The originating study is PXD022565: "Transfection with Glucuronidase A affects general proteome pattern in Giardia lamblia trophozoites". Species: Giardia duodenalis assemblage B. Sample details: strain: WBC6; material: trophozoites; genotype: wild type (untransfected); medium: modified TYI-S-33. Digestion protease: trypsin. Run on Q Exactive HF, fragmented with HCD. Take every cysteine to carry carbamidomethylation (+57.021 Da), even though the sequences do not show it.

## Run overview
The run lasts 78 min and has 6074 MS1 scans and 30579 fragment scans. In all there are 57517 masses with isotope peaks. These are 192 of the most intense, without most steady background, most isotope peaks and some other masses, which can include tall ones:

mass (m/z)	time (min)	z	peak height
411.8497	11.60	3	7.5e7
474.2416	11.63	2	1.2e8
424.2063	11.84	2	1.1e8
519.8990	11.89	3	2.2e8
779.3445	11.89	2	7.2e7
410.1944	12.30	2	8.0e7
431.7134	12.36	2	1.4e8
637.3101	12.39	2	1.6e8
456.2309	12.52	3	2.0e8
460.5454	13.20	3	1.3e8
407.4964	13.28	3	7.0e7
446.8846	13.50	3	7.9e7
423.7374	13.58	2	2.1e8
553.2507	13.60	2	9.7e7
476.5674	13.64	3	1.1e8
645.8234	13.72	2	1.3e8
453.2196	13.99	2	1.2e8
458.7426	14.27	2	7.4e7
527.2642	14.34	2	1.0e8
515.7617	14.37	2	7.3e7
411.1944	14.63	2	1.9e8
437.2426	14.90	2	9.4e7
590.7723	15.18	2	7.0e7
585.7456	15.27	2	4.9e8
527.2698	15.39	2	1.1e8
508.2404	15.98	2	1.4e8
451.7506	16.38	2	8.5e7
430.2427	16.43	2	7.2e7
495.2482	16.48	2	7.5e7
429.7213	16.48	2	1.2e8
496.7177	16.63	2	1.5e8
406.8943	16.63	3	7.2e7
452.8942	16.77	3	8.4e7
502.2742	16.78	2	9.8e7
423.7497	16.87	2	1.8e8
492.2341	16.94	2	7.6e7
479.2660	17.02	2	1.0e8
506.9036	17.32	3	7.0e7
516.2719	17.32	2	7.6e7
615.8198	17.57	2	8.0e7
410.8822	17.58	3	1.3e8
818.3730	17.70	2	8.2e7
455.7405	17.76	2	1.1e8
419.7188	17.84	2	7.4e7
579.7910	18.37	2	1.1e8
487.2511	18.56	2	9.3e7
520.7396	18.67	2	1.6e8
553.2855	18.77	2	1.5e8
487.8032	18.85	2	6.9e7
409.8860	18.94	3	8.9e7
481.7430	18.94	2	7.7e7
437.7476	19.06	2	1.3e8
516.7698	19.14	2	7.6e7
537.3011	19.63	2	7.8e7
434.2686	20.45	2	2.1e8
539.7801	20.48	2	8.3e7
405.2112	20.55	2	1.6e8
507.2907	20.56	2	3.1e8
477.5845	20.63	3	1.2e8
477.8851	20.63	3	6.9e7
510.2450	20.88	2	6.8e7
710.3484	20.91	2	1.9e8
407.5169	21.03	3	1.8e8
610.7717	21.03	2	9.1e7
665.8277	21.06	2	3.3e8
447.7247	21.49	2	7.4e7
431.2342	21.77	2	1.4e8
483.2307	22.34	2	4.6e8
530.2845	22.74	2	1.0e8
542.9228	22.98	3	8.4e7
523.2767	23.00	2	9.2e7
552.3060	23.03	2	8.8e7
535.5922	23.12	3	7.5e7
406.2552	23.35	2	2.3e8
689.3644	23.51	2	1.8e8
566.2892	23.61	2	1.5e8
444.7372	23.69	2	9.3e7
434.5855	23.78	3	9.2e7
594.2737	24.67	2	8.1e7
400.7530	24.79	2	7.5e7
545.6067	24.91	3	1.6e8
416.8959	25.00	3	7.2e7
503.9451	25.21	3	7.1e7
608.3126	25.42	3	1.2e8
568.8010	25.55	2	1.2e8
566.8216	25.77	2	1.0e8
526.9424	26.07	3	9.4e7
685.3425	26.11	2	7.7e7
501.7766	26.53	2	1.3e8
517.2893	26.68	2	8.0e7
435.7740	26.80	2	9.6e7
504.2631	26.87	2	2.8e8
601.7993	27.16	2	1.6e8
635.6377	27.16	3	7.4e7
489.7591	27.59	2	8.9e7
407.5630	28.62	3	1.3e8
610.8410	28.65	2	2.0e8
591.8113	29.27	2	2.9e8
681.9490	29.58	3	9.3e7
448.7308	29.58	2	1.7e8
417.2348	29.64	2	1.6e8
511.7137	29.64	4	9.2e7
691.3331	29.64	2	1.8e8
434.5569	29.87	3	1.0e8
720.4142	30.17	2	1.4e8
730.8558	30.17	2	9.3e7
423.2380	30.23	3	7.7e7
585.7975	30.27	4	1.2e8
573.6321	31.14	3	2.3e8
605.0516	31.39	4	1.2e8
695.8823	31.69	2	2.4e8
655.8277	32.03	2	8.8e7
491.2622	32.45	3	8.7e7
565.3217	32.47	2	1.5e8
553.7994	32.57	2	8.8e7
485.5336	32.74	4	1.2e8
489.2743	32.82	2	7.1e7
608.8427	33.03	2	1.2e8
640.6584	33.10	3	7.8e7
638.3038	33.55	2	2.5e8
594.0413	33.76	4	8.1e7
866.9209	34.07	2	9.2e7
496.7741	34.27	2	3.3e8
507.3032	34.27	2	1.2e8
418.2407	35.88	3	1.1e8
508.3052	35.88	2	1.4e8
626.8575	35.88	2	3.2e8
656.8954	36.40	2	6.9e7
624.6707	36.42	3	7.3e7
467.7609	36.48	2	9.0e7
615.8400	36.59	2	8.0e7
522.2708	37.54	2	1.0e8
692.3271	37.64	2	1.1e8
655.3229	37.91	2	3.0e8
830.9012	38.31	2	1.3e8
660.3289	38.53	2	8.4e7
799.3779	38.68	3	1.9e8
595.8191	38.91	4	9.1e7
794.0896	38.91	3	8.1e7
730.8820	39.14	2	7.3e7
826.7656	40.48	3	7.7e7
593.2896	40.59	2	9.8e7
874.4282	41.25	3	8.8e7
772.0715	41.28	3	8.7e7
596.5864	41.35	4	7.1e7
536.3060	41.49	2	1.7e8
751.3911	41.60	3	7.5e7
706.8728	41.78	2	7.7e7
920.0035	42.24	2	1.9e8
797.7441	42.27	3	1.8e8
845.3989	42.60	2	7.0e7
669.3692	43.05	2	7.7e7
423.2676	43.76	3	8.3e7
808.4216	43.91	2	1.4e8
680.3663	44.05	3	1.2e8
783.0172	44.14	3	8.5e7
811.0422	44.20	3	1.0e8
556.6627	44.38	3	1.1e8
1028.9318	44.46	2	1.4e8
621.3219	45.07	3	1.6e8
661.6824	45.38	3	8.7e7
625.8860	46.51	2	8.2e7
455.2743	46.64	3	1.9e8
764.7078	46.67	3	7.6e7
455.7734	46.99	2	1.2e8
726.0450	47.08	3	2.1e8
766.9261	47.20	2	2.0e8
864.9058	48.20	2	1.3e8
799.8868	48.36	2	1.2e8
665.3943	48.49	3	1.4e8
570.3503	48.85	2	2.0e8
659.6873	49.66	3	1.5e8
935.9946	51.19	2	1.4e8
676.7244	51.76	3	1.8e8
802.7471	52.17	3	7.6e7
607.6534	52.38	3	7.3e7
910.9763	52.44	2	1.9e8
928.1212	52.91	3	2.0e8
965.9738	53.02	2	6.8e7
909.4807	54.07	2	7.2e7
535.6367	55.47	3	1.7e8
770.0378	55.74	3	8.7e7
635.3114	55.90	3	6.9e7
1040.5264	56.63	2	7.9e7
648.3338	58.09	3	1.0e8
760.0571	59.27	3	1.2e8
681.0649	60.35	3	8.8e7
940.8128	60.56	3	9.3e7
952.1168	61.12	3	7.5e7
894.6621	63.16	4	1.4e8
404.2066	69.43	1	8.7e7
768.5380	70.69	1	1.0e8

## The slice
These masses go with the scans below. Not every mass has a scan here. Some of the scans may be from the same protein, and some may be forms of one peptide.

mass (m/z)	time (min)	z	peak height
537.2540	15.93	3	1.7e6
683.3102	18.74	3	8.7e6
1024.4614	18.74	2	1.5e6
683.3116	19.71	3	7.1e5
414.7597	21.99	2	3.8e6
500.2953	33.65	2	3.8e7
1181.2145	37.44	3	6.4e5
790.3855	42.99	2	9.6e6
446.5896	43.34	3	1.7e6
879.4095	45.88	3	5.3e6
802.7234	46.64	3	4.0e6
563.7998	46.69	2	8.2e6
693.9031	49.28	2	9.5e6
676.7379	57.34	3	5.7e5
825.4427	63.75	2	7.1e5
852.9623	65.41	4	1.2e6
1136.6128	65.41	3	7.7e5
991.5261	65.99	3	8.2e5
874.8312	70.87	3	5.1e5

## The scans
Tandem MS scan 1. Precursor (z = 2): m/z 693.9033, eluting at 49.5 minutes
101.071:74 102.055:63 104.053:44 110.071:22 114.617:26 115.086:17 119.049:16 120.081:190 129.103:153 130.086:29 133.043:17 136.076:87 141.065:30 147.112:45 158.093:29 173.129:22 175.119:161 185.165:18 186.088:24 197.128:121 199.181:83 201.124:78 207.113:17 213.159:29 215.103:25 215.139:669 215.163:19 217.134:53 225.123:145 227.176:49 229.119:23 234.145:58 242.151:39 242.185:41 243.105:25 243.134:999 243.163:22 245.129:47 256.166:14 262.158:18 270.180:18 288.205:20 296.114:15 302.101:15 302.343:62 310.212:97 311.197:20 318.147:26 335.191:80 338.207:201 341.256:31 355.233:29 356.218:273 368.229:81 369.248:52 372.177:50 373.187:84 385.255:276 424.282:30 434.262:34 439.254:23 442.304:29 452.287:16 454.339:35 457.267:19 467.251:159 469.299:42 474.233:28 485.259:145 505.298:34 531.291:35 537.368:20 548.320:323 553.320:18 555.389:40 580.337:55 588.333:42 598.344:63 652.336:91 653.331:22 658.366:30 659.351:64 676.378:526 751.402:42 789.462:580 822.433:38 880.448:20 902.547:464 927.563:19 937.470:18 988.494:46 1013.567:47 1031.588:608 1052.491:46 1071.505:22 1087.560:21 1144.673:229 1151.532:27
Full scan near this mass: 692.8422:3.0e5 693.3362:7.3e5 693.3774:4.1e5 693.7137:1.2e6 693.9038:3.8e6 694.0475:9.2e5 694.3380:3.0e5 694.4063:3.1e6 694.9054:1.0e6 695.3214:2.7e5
Ions assigned:
175.119,y1
288.205,y2
385.255,y3
548.320,y4
676.378,y5
789.462,y6
902.547,y7
1031.588,y8
1144.673,y9
243.134,b2
356.218,b3
485.259,b4
598.344,b5
158.093,y1-17
368.229,y3-17
531.291,y4-17
659.351,y5-17
225.123,b2-18
338.207,b3-18
467.251,b4-18
580.337,b5-18
102.055,a1
215.139,a2
457.267,a4
199.181,int. LI-28
227.176,int. LI
242.151,int. IQ
355.233,int. LIQ
469.299,int. LIEL
101.071,imm. Q
136.076,imm. Y
Best match: ELIELIQYPIR (99%)
Looks chimeric with: LKVLTPFQVDDAVM[Oxidation]AVTSK/3 at m/z 693.38, with y1 147.112, y2 234.145, b2 242.185, y3 335.191, b3 341.256, y4 434.262, b4 454.339, y5 505.298, b5 555.389, y6 652.336, y7 751.402, y8 822.433, b8 927.563, y9 937.470, y10 1052.491

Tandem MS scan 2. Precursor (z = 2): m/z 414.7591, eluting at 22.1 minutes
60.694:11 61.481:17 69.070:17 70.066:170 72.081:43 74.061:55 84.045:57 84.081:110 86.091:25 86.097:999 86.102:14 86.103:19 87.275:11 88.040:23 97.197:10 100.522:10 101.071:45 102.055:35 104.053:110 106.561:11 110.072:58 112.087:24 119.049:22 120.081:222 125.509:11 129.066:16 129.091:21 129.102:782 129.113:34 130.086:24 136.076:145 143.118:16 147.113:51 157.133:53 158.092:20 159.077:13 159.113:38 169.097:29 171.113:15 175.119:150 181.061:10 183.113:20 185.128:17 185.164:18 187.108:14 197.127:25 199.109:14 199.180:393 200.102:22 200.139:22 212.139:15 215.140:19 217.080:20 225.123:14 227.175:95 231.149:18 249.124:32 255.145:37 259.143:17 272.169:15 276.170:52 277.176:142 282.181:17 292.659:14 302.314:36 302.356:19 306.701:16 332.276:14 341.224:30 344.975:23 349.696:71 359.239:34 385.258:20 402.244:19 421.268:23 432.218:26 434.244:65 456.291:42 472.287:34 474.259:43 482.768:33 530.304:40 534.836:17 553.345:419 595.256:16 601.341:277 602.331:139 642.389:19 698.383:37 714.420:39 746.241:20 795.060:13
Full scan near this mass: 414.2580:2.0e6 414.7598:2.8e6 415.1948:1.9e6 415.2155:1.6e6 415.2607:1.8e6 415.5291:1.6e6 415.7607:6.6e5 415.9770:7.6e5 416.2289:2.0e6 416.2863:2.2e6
Ions assigned:
175.119,y1
272.169,y2
385.258,y3
456.291,y4
553.345,y5
277.176,y5^2+
341.224,y6^2+
276.170,b2
158.092,y1-17
255.145,y2-17
259.143,b2-17
282.181,int. PAL
70.066,imm. P
84.081,imm. K-17
86.097,imm. L/I
112.087,imm. R-17
120.081,imm. F
129.113,imm. R
Best match: FKPALPR (99%)

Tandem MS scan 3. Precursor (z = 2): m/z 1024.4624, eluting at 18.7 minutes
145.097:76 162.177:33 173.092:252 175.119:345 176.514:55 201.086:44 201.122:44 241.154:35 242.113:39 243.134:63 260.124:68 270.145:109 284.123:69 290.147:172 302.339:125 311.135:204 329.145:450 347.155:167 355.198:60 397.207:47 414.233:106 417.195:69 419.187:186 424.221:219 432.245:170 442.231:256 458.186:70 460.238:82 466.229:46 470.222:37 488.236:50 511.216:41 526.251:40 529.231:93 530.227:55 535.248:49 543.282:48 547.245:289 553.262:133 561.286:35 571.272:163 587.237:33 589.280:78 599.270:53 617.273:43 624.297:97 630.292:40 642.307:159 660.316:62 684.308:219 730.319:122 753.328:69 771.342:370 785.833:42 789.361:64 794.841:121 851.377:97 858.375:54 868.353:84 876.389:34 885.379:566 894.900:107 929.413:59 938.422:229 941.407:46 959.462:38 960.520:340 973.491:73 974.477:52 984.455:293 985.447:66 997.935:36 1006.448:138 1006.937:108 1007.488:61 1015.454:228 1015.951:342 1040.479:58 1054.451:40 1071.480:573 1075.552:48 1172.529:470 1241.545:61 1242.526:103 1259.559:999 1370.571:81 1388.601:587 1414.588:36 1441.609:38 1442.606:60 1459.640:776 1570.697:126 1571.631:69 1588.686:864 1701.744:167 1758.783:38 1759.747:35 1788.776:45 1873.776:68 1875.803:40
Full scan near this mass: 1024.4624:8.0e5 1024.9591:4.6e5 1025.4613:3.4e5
Ions assigned:
175.119,y1
290.147,y2
419.187,y3
547.245,y4
684.308,y5
771.342,y6
885.379,y7
984.455,y8
1071.480,y9
1172.529,y10
1259.559,y11
630.292,y11^2+
1388.601,y12
1459.640,y13
730.319,y13^2+
1588.686,y14
794.841,y14^2+
1701.744,y15
851.377,y15^2+
1788.776,y16
894.900,y16^2+
1875.803,y17
938.422,y17^2+
173.092,b2
260.124,b3
347.155,b4
460.238,b5
589.280,b6
660.316,b7
789.361,b8
876.389,b9
1758.783,b17
1873.776,b18
529.231,y4-18
530.227,y4-17
753.328,y6-18
868.353,y7-17
1054.451,y9-17
1241.545,y11-18
1242.526,y11-17
1370.571,y12-18
1441.609,y13-18
1442.606,y13-17
1570.697,y14-18
1571.631,y14-17
785.833,y14-18^2+
929.413,y17-18^2+
242.113,b3-18
329.145,b4-18
442.231,b5-18
571.272,b6-18
642.307,b7-18
858.375,b9-18
145.097,a2
432.245,a5
561.286,a6
1015.454,precursor-18^2+
1015.951,precursor-17^2+
201.086,int. EA
201.122,int. SI
243.134,int. IE
417.195,int. SSIE
Best match: TASSIEAESTSVNSHQEDR (99%)

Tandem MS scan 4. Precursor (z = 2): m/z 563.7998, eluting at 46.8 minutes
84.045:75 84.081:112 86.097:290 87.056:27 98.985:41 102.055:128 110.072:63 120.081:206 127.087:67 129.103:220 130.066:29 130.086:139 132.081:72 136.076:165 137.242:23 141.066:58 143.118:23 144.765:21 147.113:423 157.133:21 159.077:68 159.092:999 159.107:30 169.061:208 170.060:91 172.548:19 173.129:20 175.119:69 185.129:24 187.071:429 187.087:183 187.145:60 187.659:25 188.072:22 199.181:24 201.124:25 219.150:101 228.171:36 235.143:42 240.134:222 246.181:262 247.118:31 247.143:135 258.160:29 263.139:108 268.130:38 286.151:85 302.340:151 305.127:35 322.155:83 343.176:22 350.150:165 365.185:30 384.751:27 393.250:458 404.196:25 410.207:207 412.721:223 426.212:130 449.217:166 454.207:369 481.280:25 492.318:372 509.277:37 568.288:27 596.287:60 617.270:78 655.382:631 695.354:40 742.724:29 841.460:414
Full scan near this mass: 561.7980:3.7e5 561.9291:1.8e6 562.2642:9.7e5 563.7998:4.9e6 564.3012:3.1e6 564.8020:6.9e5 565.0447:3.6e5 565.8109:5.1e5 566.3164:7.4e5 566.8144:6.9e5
Ions assigned:
147.113,y1
246.181,y2
393.250,y3
492.318,y4
655.382,y5
841.460,y6
187.071,b2
129.103,y1-18
130.086,y1-17
228.171,y2-18
412.721,y6-17^2+
169.061,b2-18
268.130,b3-18
454.207,b4-18
617.270,b5-18
102.055,a1
159.077,a2
219.150,int. VF-28
235.143,int. YV-28
247.143,int. VF
263.139,int. YV
322.155,int. WY-28
343.176,int. GVW
350.150,int. WY
410.207,int. YVF
449.217,int. VWY
509.277,int. YVFV
596.287,int. WYVF
84.045,imm. E-18
84.081,imm. K-17
120.081,imm. F
136.076,imm. Y
159.092,imm. W
Best match: EGVWYVFVK (99%)

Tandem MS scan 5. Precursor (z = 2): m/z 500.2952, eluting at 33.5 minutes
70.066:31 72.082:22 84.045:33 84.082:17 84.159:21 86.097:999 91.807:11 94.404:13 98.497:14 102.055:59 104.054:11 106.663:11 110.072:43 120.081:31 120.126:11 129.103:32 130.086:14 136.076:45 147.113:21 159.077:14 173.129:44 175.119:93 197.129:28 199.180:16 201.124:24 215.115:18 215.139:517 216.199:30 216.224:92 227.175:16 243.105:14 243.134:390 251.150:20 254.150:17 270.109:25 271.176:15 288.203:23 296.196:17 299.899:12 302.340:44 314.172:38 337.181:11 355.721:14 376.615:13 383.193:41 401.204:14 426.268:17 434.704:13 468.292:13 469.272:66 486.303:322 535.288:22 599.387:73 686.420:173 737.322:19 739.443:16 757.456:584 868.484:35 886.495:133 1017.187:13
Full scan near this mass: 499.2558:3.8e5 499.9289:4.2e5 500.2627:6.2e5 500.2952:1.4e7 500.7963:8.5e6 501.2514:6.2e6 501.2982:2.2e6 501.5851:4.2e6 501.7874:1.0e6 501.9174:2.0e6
Ions assigned:
175.119,y1
288.203,y2
486.303,y4
599.387,y5
686.420,y6
757.456,y7
886.495,y8
243.134,b2
314.172,b3
401.204,b4
271.176,y2-17
468.292,y4-18
469.272,y4-17
739.443,y7-18
868.484,y8-18
383.193,b4-18
215.139,a2
159.077,int. AS
173.129,int. SL-28
201.124,int. SL
70.066,imm. P
84.045,imm. E-18
86.097,imm. L/I
102.055,imm. E
Best match: IEASLPTLR (99%)

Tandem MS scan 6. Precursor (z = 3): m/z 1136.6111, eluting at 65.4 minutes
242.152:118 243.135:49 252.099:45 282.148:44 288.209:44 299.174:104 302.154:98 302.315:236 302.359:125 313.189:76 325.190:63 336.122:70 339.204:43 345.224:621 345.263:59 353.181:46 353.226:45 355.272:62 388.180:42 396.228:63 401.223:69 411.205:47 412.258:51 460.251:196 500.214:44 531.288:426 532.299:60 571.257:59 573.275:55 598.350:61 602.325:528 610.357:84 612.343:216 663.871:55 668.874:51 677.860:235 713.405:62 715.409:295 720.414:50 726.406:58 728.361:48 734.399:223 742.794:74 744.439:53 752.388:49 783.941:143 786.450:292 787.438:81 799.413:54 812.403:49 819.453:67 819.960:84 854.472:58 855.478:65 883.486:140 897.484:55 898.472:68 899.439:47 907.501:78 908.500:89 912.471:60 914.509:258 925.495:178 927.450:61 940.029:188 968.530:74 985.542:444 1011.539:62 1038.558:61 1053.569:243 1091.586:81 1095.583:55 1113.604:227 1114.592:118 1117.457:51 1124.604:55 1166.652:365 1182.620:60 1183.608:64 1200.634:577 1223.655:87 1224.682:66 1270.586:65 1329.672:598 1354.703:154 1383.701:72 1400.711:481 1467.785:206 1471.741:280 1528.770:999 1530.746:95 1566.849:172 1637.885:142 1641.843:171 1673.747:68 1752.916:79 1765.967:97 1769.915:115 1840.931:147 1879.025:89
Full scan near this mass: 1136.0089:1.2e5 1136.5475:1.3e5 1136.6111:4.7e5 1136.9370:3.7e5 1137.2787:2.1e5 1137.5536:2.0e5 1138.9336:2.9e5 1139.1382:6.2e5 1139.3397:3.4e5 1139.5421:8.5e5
Ions assigned:
288.209,y2
345.224,y3
460.251,y4
531.288,y5
602.325,y6
715.409,y7
786.450,y8
914.509,y9
985.542,y10
1113.604,y11
1200.634,y12
1329.672,y13
1400.711,y14
1471.741,y15
1528.770,y16
1641.843,y17
1769.915,y18
1840.931,y19
355.272,b3
598.350,b5
726.406,b6
854.472,b7
925.495,b8
1053.569,b9
1166.652,b10
1223.655,b11
612.343,b11^2+
1354.703,b12
677.860,b12^2+
1467.785,b13
734.399,b13^2+
1566.849,b14
783.941,b14^2+
1637.885,b15
819.453,b15^2+
1765.967,b16
883.486,b16^2+
1879.025,b17
940.029,b17^2+
968.530,b18^2+
897.484,y9-17
1095.583,y11-18
1182.620,y12-18
1183.608,y12-17
1383.701,y14-17
1752.916,y18-17
912.471,y19-17^2+
907.501,b8-18
908.500,b8-17
242.152,int. IQ
302.154,int. IGM
313.189,int. AQI
401.223,int. GMLV
412.258,int. LVAQ
819.960,b15^2+ 13C
855.478,b7 13C
Best match: KLIQDQQAQIGMLVAQLGAAESQAQALAADGLR isolated at M+1 (99%)

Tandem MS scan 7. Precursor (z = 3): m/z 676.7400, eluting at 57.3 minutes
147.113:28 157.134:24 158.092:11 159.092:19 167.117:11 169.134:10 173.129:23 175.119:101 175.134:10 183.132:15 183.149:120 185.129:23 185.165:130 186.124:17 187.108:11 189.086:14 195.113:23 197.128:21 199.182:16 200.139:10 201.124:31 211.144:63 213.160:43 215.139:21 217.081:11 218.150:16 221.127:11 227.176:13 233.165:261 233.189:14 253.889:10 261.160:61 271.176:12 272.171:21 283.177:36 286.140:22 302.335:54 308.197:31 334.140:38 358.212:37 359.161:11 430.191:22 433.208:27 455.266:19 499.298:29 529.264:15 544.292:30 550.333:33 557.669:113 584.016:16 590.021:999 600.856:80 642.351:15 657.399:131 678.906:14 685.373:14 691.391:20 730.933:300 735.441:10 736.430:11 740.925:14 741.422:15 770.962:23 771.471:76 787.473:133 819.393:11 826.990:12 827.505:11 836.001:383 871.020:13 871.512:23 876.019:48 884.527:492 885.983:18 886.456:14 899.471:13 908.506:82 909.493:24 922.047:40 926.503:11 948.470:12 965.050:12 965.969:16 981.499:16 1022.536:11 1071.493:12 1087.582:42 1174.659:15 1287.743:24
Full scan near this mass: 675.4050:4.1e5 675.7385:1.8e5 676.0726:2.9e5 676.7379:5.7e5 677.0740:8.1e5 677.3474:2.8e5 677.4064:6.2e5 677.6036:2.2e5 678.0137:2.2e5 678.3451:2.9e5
Ions assigned:
175.119,y1
771.471,y7
550.333,y10^2+
600.856,y11^2+
657.399,y12^2+
730.933,y13^2+
787.473,y14^2+
836.001,y15^2+
557.669,y15^3+
884.527,y16^2+
590.021,y16^3+
261.160,b2
358.212,b3
455.266,b4
158.092,y1-17
271.176,y2-17
826.990,y15-18^2+
876.019,y16-17^2+
233.165,a2
167.117,int. PP-28
173.129,int. SL-28
183.149,int. IP-28
185.165,int. VL-28
187.108,int. SV
195.113,int. PP
197.128,int. LT-18
201.124,int. SL
211.144,int. IP
213.160,int. VL
215.139,int. LT
308.197,int. IPP
Best match: FIPPIFLTATRPSLSVLR (99%)

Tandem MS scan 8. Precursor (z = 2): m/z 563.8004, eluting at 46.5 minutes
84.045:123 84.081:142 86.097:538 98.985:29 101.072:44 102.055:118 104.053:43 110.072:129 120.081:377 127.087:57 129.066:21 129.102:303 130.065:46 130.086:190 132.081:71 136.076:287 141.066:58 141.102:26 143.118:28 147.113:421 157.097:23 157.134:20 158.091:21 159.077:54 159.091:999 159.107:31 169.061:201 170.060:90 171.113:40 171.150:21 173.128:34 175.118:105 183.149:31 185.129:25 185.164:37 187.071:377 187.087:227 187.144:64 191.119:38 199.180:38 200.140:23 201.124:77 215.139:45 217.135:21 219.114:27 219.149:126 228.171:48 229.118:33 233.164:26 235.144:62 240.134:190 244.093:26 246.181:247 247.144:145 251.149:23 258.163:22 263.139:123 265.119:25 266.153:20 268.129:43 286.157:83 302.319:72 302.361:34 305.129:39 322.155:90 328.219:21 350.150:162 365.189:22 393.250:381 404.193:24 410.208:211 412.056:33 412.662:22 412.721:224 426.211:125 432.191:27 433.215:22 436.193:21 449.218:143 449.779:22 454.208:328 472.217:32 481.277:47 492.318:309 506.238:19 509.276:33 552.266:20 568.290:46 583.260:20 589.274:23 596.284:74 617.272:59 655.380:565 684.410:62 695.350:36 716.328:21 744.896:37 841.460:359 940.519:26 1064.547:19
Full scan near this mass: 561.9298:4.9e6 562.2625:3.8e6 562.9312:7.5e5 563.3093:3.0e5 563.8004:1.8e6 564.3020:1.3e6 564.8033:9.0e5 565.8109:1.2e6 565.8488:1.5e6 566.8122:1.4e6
The same precursor as scan 4 and at about the same time. Shared peaks include scan 4's b2, y1, y2, y3, y4, y5 and y6.
Ions assigned:
147.113,y1
246.181,y2
393.250,y3
492.318,y4
655.380,y5
841.460,y6
940.519,y7
187.071,b2
472.217,b4
129.102,y1-18
130.086,y1-17
228.171,y2-18
412.721,y6-17^2+
169.061,b2-18
268.129,b3-18
454.208,b4-18
617.272,b5-18
102.055,a1
159.077,a2
157.097,int. GV
219.149,int. VF-28
235.144,int. YV-28
247.144,int. VF
263.139,int. YV
286.157,int. VW
322.155,int. WY-28
350.150,int. WY
410.208,int. YVF
449.218,int. VWY
506.238,int. GVWY
509.276,int. YVFV
596.284,int. WYVF
84.045,imm. E-18
84.081,imm. K-17
120.081,imm. F
136.076,imm. Y
159.091,imm. W
Best match: EGVWYVFVK (99%)

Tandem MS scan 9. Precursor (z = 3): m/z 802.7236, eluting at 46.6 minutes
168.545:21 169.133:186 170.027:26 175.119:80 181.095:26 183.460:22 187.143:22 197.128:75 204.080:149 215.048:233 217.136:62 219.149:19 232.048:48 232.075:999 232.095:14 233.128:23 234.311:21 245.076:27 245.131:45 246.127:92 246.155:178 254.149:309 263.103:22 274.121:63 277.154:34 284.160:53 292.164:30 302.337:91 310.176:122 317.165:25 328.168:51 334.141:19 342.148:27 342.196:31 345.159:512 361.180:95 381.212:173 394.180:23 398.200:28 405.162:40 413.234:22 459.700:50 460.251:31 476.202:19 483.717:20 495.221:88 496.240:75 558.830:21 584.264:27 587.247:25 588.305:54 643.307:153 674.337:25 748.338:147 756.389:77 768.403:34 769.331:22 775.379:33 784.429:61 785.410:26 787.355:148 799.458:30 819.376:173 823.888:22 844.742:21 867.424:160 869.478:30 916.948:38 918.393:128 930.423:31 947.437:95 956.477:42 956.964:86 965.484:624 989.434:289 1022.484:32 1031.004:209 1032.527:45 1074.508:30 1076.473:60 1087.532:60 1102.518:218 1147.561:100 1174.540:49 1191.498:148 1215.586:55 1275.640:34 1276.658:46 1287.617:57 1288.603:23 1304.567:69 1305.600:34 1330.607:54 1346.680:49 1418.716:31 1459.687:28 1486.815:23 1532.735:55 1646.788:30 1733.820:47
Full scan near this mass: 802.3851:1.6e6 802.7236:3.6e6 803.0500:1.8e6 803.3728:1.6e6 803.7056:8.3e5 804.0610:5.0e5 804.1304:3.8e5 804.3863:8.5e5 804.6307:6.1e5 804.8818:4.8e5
Ions assigned:
310.176,y2
381.212,y3
496.240,y4
643.307,y5
756.389,y6
869.478,y7
1032.527,y8
1147.561,y9
1275.640,y10
1346.680,y11
1532.735,y13
1646.788,y14
1733.820,y15
867.424,y15^2+
916.948,y16^2+
965.484,y17^2+
1031.004,y18^2+
1087.532,y19^2+
232.075,b2
345.159,b3
476.202,b4
930.423,b9
292.164,y2-18
956.477,y17-18^2+
956.964,y17-17^2+
1022.484,y18-17^2+
204.080,a2
317.165,a3
169.133,int. PV-28
197.128,int. PV
217.136,int. IM-28
245.131,int. IM
246.127,int. CI-28
263.103,int. FD
274.121,int. CI
277.154,int. YL
284.160,int. PVS
328.168,int. MPV
334.141,int. FDA
398.200,int. PVSN
405.162,int. CIM
584.264,int. PVSNGE
Best match: ACIMPVSNGEAKDYLIFDAYK isolated at M+1 (99%)

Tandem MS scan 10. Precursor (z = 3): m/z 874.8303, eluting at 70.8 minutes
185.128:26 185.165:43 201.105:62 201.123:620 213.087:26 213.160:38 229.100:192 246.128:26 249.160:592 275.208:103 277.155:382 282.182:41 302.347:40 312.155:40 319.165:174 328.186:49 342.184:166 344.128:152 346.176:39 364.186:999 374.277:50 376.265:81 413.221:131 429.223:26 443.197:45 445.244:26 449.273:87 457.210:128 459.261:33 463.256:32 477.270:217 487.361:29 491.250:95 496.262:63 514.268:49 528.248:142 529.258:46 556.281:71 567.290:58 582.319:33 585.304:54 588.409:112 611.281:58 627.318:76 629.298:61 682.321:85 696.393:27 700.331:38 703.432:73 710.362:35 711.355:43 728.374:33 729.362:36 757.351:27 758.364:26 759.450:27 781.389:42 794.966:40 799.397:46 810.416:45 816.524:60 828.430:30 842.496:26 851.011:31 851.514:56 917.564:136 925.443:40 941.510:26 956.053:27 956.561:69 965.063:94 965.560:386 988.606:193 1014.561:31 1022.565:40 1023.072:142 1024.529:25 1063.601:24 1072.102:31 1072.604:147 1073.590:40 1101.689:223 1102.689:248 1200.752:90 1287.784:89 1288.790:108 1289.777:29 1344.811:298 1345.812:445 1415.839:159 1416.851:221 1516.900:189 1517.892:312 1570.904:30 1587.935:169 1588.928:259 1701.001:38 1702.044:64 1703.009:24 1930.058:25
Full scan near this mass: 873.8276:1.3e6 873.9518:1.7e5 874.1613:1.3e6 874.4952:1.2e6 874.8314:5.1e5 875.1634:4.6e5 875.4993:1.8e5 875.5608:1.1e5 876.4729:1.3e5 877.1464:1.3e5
Ions assigned:
275.208,y2
374.277,y3
487.361,y4
588.409,y5
703.432,y6
816.524,y7
917.564,y8
988.606,y9
1101.689,y10
1200.752,y11
1287.784,y12
1344.811,y13
1415.839,y14
1516.900,y15
1587.935,y16
1701.001,y17
851.011,y17^2+
965.063,y19^2+
1022.565,y20^2+
1072.102,y21^2+
201.123,b2
364.186,b3
477.270,b4
1570.904,y16-17
842.496,y17-17^2+
956.053,y19-18^2+
956.561,y19-17^2+
1063.601,y21-17^2+
346.176,b3-18
459.261,b4-18
449.273,a4
312.155,int. VDP
328.186,int. IVD
342.184,int. PML
344.128,int. DPM
413.221,int. PMLA
443.197,int. VDPM
457.210,int. DPML
491.250,int. YIVD
514.268,int. PMLAT
585.304,int. PMLATA
851.514,y17^2+ 13C
965.560,y19^2+ 13C
1023.072,y20^2+ 13C
1072.604,y21^2+ 13C
1102.689,y10 13C
1288.790,y12 13C
1345.812,y13 13C
1416.851,y14 13C
1517.892,y15 13C
1588.928,y16 13C
Best match: SIYIVDPMLATAGSVIATIDTLVKK isolated at M+3 (99%)

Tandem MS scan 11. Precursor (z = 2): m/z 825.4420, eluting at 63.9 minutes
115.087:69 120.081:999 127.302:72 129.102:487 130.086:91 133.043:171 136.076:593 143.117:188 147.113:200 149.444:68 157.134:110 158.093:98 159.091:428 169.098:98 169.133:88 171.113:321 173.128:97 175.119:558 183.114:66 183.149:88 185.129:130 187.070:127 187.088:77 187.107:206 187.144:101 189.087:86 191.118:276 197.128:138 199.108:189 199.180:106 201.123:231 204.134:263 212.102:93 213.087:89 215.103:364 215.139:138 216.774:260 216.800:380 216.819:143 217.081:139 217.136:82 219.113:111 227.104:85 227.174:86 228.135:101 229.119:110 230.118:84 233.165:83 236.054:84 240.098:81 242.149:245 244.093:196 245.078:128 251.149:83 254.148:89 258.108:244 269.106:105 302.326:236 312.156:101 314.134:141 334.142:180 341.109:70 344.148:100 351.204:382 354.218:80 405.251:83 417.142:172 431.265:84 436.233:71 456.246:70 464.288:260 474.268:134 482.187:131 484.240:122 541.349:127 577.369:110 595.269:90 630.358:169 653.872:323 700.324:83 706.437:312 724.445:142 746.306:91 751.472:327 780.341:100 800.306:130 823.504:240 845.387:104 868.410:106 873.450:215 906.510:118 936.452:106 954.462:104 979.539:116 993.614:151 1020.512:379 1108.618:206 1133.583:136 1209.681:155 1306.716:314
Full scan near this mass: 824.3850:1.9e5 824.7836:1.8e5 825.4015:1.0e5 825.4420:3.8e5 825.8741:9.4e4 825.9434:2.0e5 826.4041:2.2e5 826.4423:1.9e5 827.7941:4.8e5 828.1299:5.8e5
Ions assigned:
147.113,y1
204.134,y2
351.204,y3
464.288,y4
577.369,y5
724.445,y6
823.504,y7
993.614,y9
1209.681,y11
1306.716,y12
653.872,y12^2+
215.103,b2
344.148,b3
129.102,y1-18
130.086,y1-17
187.107,a2
314.134,int. PTD
431.265,int. ILFG
484.240,int. PTDGL
120.081,imm. F
Best match: VDEPTDGLVFILFGK (99%)

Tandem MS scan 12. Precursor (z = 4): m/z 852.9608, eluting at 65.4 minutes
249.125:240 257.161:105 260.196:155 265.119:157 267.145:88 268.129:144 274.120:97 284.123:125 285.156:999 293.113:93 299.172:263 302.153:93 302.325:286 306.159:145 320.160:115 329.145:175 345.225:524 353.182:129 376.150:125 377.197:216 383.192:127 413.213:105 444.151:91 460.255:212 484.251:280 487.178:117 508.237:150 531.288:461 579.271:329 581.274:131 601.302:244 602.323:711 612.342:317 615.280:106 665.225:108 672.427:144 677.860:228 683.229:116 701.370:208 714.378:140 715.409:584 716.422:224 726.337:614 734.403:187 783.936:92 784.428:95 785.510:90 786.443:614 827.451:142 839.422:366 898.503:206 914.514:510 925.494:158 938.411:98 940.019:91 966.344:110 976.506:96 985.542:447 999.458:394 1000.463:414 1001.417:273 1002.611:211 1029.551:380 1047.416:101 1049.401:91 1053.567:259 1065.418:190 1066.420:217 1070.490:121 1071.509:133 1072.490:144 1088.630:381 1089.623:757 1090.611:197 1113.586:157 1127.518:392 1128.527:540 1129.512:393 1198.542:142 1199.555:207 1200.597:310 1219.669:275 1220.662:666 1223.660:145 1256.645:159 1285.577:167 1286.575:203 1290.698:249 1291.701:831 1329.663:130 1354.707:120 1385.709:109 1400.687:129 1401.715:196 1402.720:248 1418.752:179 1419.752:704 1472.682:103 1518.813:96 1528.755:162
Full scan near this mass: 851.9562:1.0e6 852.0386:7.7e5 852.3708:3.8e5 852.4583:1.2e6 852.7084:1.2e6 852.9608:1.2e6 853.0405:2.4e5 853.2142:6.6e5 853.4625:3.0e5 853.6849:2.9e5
Ions assigned:
345.225,y3
460.255,y4
531.288,y5
602.323,y6
715.409,y7
786.443,y8
914.514,y9
985.542,y10
1113.586,y11
1329.663,y13
1400.687,y14
1528.755,y16
925.494,b8
1053.567,b9
1223.660,b11
612.342,b11^2+
1354.707,b12
677.860,b12^2+
734.403,b13^2+
783.936,b14^2+
940.019,b17^2+
299.172,int. QIG
302.153,int. IGM
329.145,int. GAAE
Best match: KLIQDQQAQIGMLVAQLGAAESQAQALAADGLR isolated at M+2 (98%)

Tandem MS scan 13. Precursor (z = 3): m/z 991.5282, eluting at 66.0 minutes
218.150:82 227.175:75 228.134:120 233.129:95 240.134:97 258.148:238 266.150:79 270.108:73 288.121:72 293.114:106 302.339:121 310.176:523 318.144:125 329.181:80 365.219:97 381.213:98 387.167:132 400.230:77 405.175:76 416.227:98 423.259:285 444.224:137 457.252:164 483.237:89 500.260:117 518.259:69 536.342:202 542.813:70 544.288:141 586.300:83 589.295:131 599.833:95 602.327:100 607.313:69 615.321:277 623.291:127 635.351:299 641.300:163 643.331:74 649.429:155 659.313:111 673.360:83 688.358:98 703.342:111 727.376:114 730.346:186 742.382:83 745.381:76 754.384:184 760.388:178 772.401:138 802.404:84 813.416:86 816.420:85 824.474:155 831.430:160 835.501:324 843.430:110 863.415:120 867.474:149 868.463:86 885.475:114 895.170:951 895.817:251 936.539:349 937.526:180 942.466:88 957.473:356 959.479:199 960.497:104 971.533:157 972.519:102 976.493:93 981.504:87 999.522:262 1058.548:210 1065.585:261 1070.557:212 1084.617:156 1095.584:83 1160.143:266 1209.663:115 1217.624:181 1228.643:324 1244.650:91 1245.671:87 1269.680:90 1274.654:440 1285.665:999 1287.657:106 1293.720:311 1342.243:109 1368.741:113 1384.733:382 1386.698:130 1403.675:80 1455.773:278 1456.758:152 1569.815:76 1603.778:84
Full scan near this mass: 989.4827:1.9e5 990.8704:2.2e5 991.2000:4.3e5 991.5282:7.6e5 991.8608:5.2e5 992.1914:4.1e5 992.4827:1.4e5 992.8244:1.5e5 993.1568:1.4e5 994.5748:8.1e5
Ions assigned:
310.176,y2
423.259,y3
536.342,y4
649.429,y5
835.501,y7
936.539,y8
1065.585,y9
1228.643,y10
1285.665,y11
643.331,y11^2+
1384.733,y12
1455.773,y13
258.148,b3
444.224,b4
659.313,b7
772.401,b8
885.475,b9
999.522,b10
1403.675,b14
240.134,b3-18
483.237,b5-18
641.300,b7-18
754.384,b8-18
867.474,b9-18
981.504,b10-18
1569.815,b16-18
416.227,a4
971.533,a10
228.134,int. AVG
270.108,int. ETG-18
288.121,int. ETG
318.144,int. PYG
329.181,int. GSAL
405.175,int. PYGS
518.259,int. PYGSL
589.295,int. PYGSLA
Best match: SVAWGSALLNPYGSLAVGYETGELLIYK isolated at M+1 (90%)

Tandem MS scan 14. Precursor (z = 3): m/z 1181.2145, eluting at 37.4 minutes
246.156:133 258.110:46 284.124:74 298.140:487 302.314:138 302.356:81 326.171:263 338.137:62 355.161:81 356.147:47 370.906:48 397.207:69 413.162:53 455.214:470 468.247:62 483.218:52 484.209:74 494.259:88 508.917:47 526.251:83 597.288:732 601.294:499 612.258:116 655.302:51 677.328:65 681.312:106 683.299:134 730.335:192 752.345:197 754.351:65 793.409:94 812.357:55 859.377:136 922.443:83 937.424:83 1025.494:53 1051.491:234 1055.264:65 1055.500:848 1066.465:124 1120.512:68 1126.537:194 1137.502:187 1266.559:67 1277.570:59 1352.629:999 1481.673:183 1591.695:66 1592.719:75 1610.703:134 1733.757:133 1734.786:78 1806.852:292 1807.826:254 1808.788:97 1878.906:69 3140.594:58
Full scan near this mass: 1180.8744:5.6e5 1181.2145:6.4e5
Ions assigned: no ion series assigned
Best match: unassigned

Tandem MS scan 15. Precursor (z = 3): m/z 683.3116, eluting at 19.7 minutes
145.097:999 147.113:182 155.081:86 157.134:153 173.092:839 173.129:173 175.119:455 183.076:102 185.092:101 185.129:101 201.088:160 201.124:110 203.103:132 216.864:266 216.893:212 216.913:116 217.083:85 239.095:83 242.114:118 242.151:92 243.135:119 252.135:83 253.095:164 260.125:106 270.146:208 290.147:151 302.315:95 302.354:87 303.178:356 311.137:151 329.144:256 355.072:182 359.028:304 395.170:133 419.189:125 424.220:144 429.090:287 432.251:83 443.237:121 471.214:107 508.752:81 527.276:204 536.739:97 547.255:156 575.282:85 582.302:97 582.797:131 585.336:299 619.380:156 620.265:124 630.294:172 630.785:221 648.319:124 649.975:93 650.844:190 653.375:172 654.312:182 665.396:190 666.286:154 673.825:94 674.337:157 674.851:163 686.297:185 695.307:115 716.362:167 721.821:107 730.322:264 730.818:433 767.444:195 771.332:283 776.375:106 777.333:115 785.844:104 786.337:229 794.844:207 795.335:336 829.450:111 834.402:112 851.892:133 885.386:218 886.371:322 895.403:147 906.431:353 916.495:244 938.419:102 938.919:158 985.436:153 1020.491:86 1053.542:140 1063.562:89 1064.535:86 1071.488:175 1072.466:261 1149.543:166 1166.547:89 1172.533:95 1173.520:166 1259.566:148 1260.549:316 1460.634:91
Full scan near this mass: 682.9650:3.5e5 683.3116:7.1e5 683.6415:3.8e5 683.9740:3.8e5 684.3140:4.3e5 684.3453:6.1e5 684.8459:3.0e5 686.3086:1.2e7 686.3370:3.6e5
The same neutral mass as scan 3, in a different charge state. Recurring here: scan 3's y7, y9, y10, y11, y11^2+, y13^2+, y14^2+ and y17^2+.
Ions assigned:
175.119,y1
290.147,y2
419.189,y3
547.255,y4
771.332,y6
885.386,y7
1071.488,y9
1172.533,y10
1259.566,y11
630.294,y11^2+
730.322,y13^2+
794.844,y14^2+
938.419,y17^2+
173.092,b2
260.125,b3
666.286,y5-18
686.297,y12-17^2+
721.821,y13-17^2+
785.844,y14-18^2+
786.337,y14-17^2+
155.081,b2-18
242.114,b3-18
329.144,b4-18
1260.549,b13-17
145.097,a2
395.170,int. HQE
730.818,y13^2+ 13C
938.919,y17^2+ 13C
Best match: TASSIEAESTSVNSHQEDR (99%)

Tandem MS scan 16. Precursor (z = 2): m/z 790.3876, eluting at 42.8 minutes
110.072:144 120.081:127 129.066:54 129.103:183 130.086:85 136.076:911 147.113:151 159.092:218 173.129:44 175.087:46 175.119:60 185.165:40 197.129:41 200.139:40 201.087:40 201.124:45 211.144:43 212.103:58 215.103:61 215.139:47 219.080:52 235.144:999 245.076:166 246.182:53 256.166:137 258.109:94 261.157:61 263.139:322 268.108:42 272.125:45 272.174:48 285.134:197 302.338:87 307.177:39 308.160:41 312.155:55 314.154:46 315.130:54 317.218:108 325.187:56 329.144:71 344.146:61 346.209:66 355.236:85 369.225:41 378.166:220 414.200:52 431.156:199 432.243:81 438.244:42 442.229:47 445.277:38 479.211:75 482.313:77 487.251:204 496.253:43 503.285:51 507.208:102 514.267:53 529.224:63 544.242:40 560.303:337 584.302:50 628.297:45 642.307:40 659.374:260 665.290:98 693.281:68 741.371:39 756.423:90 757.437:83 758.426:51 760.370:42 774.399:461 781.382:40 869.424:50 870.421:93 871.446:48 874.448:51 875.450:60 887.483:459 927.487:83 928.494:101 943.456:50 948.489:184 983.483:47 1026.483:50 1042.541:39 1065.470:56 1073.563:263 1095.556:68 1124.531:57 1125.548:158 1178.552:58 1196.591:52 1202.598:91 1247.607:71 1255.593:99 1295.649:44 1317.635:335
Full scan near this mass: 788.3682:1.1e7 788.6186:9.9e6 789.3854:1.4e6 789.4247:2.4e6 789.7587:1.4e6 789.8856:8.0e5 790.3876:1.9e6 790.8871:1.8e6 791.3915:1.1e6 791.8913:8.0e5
Ions assigned:
147.113,y1
246.182,y2
317.218,y3
432.243,y4
503.285,y5
560.303,y6
659.374,y7
774.399,y8
887.483,y9
1073.563,y10
1202.598,y11
1317.635,y12
263.139,b2
378.166,b3
507.208,b4
693.281,b5
129.103,y1-18
130.086,y1-17
235.144,a2
479.211,a4
665.290,a5
781.382,precursor-18^2+
129.066,int. GA
215.103,int. VD
245.076,int. DE
258.109,int. ADA
272.125,int. DVG
315.130,int. GADA
344.146,int. VDE
431.156,int. DEW
514.267,int. WIDV
544.242,int. DEWI
136.076,imm. Y
159.092,imm. W
Best match: YVDEWIDVGADAVK (99%)

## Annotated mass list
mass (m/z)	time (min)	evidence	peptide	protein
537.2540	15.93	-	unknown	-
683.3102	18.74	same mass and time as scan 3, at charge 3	TASSIEAESTSVNSHQEDR	-
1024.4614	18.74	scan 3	TASSIEAESTSVNSHQEDR	-
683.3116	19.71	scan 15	TASSIEAESTSVNSHQEDR	-
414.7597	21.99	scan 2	FKPALPR	-
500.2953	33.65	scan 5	IEASLPTLR	-
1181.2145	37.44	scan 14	unknown	-
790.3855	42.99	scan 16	YVDEWIDVGADAVK	-
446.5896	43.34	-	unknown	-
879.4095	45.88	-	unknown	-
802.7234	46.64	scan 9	ACIMPVSNGEAKDYLIFDAYK isolated at M+1	-
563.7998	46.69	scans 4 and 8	EGVWYVFVK	-
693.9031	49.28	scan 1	ELIELIQYPIR	-
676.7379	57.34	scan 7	FIPPIFLTATRPSLSVLR	-
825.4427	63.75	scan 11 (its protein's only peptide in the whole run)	VDEPTDGLVFILFGK	Transcription factor/ CAP family protein (A0A132NYE8) (rests on one peptide)
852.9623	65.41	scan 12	KLIQDQQAQIGMLVAQLGAAESQAQALAADGLR isolated at M+2	-
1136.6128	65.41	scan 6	KLIQDQQAQIGMLVAQLGAAESQAQALAADGLR isolated at M+1	-
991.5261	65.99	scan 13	SVAWGSALLNPYGSLAVGYETGELLIYK isolated at M+1	-
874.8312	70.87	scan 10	SIYIVDPMLATAGSVIATIDTLVKK isolated at M+3	-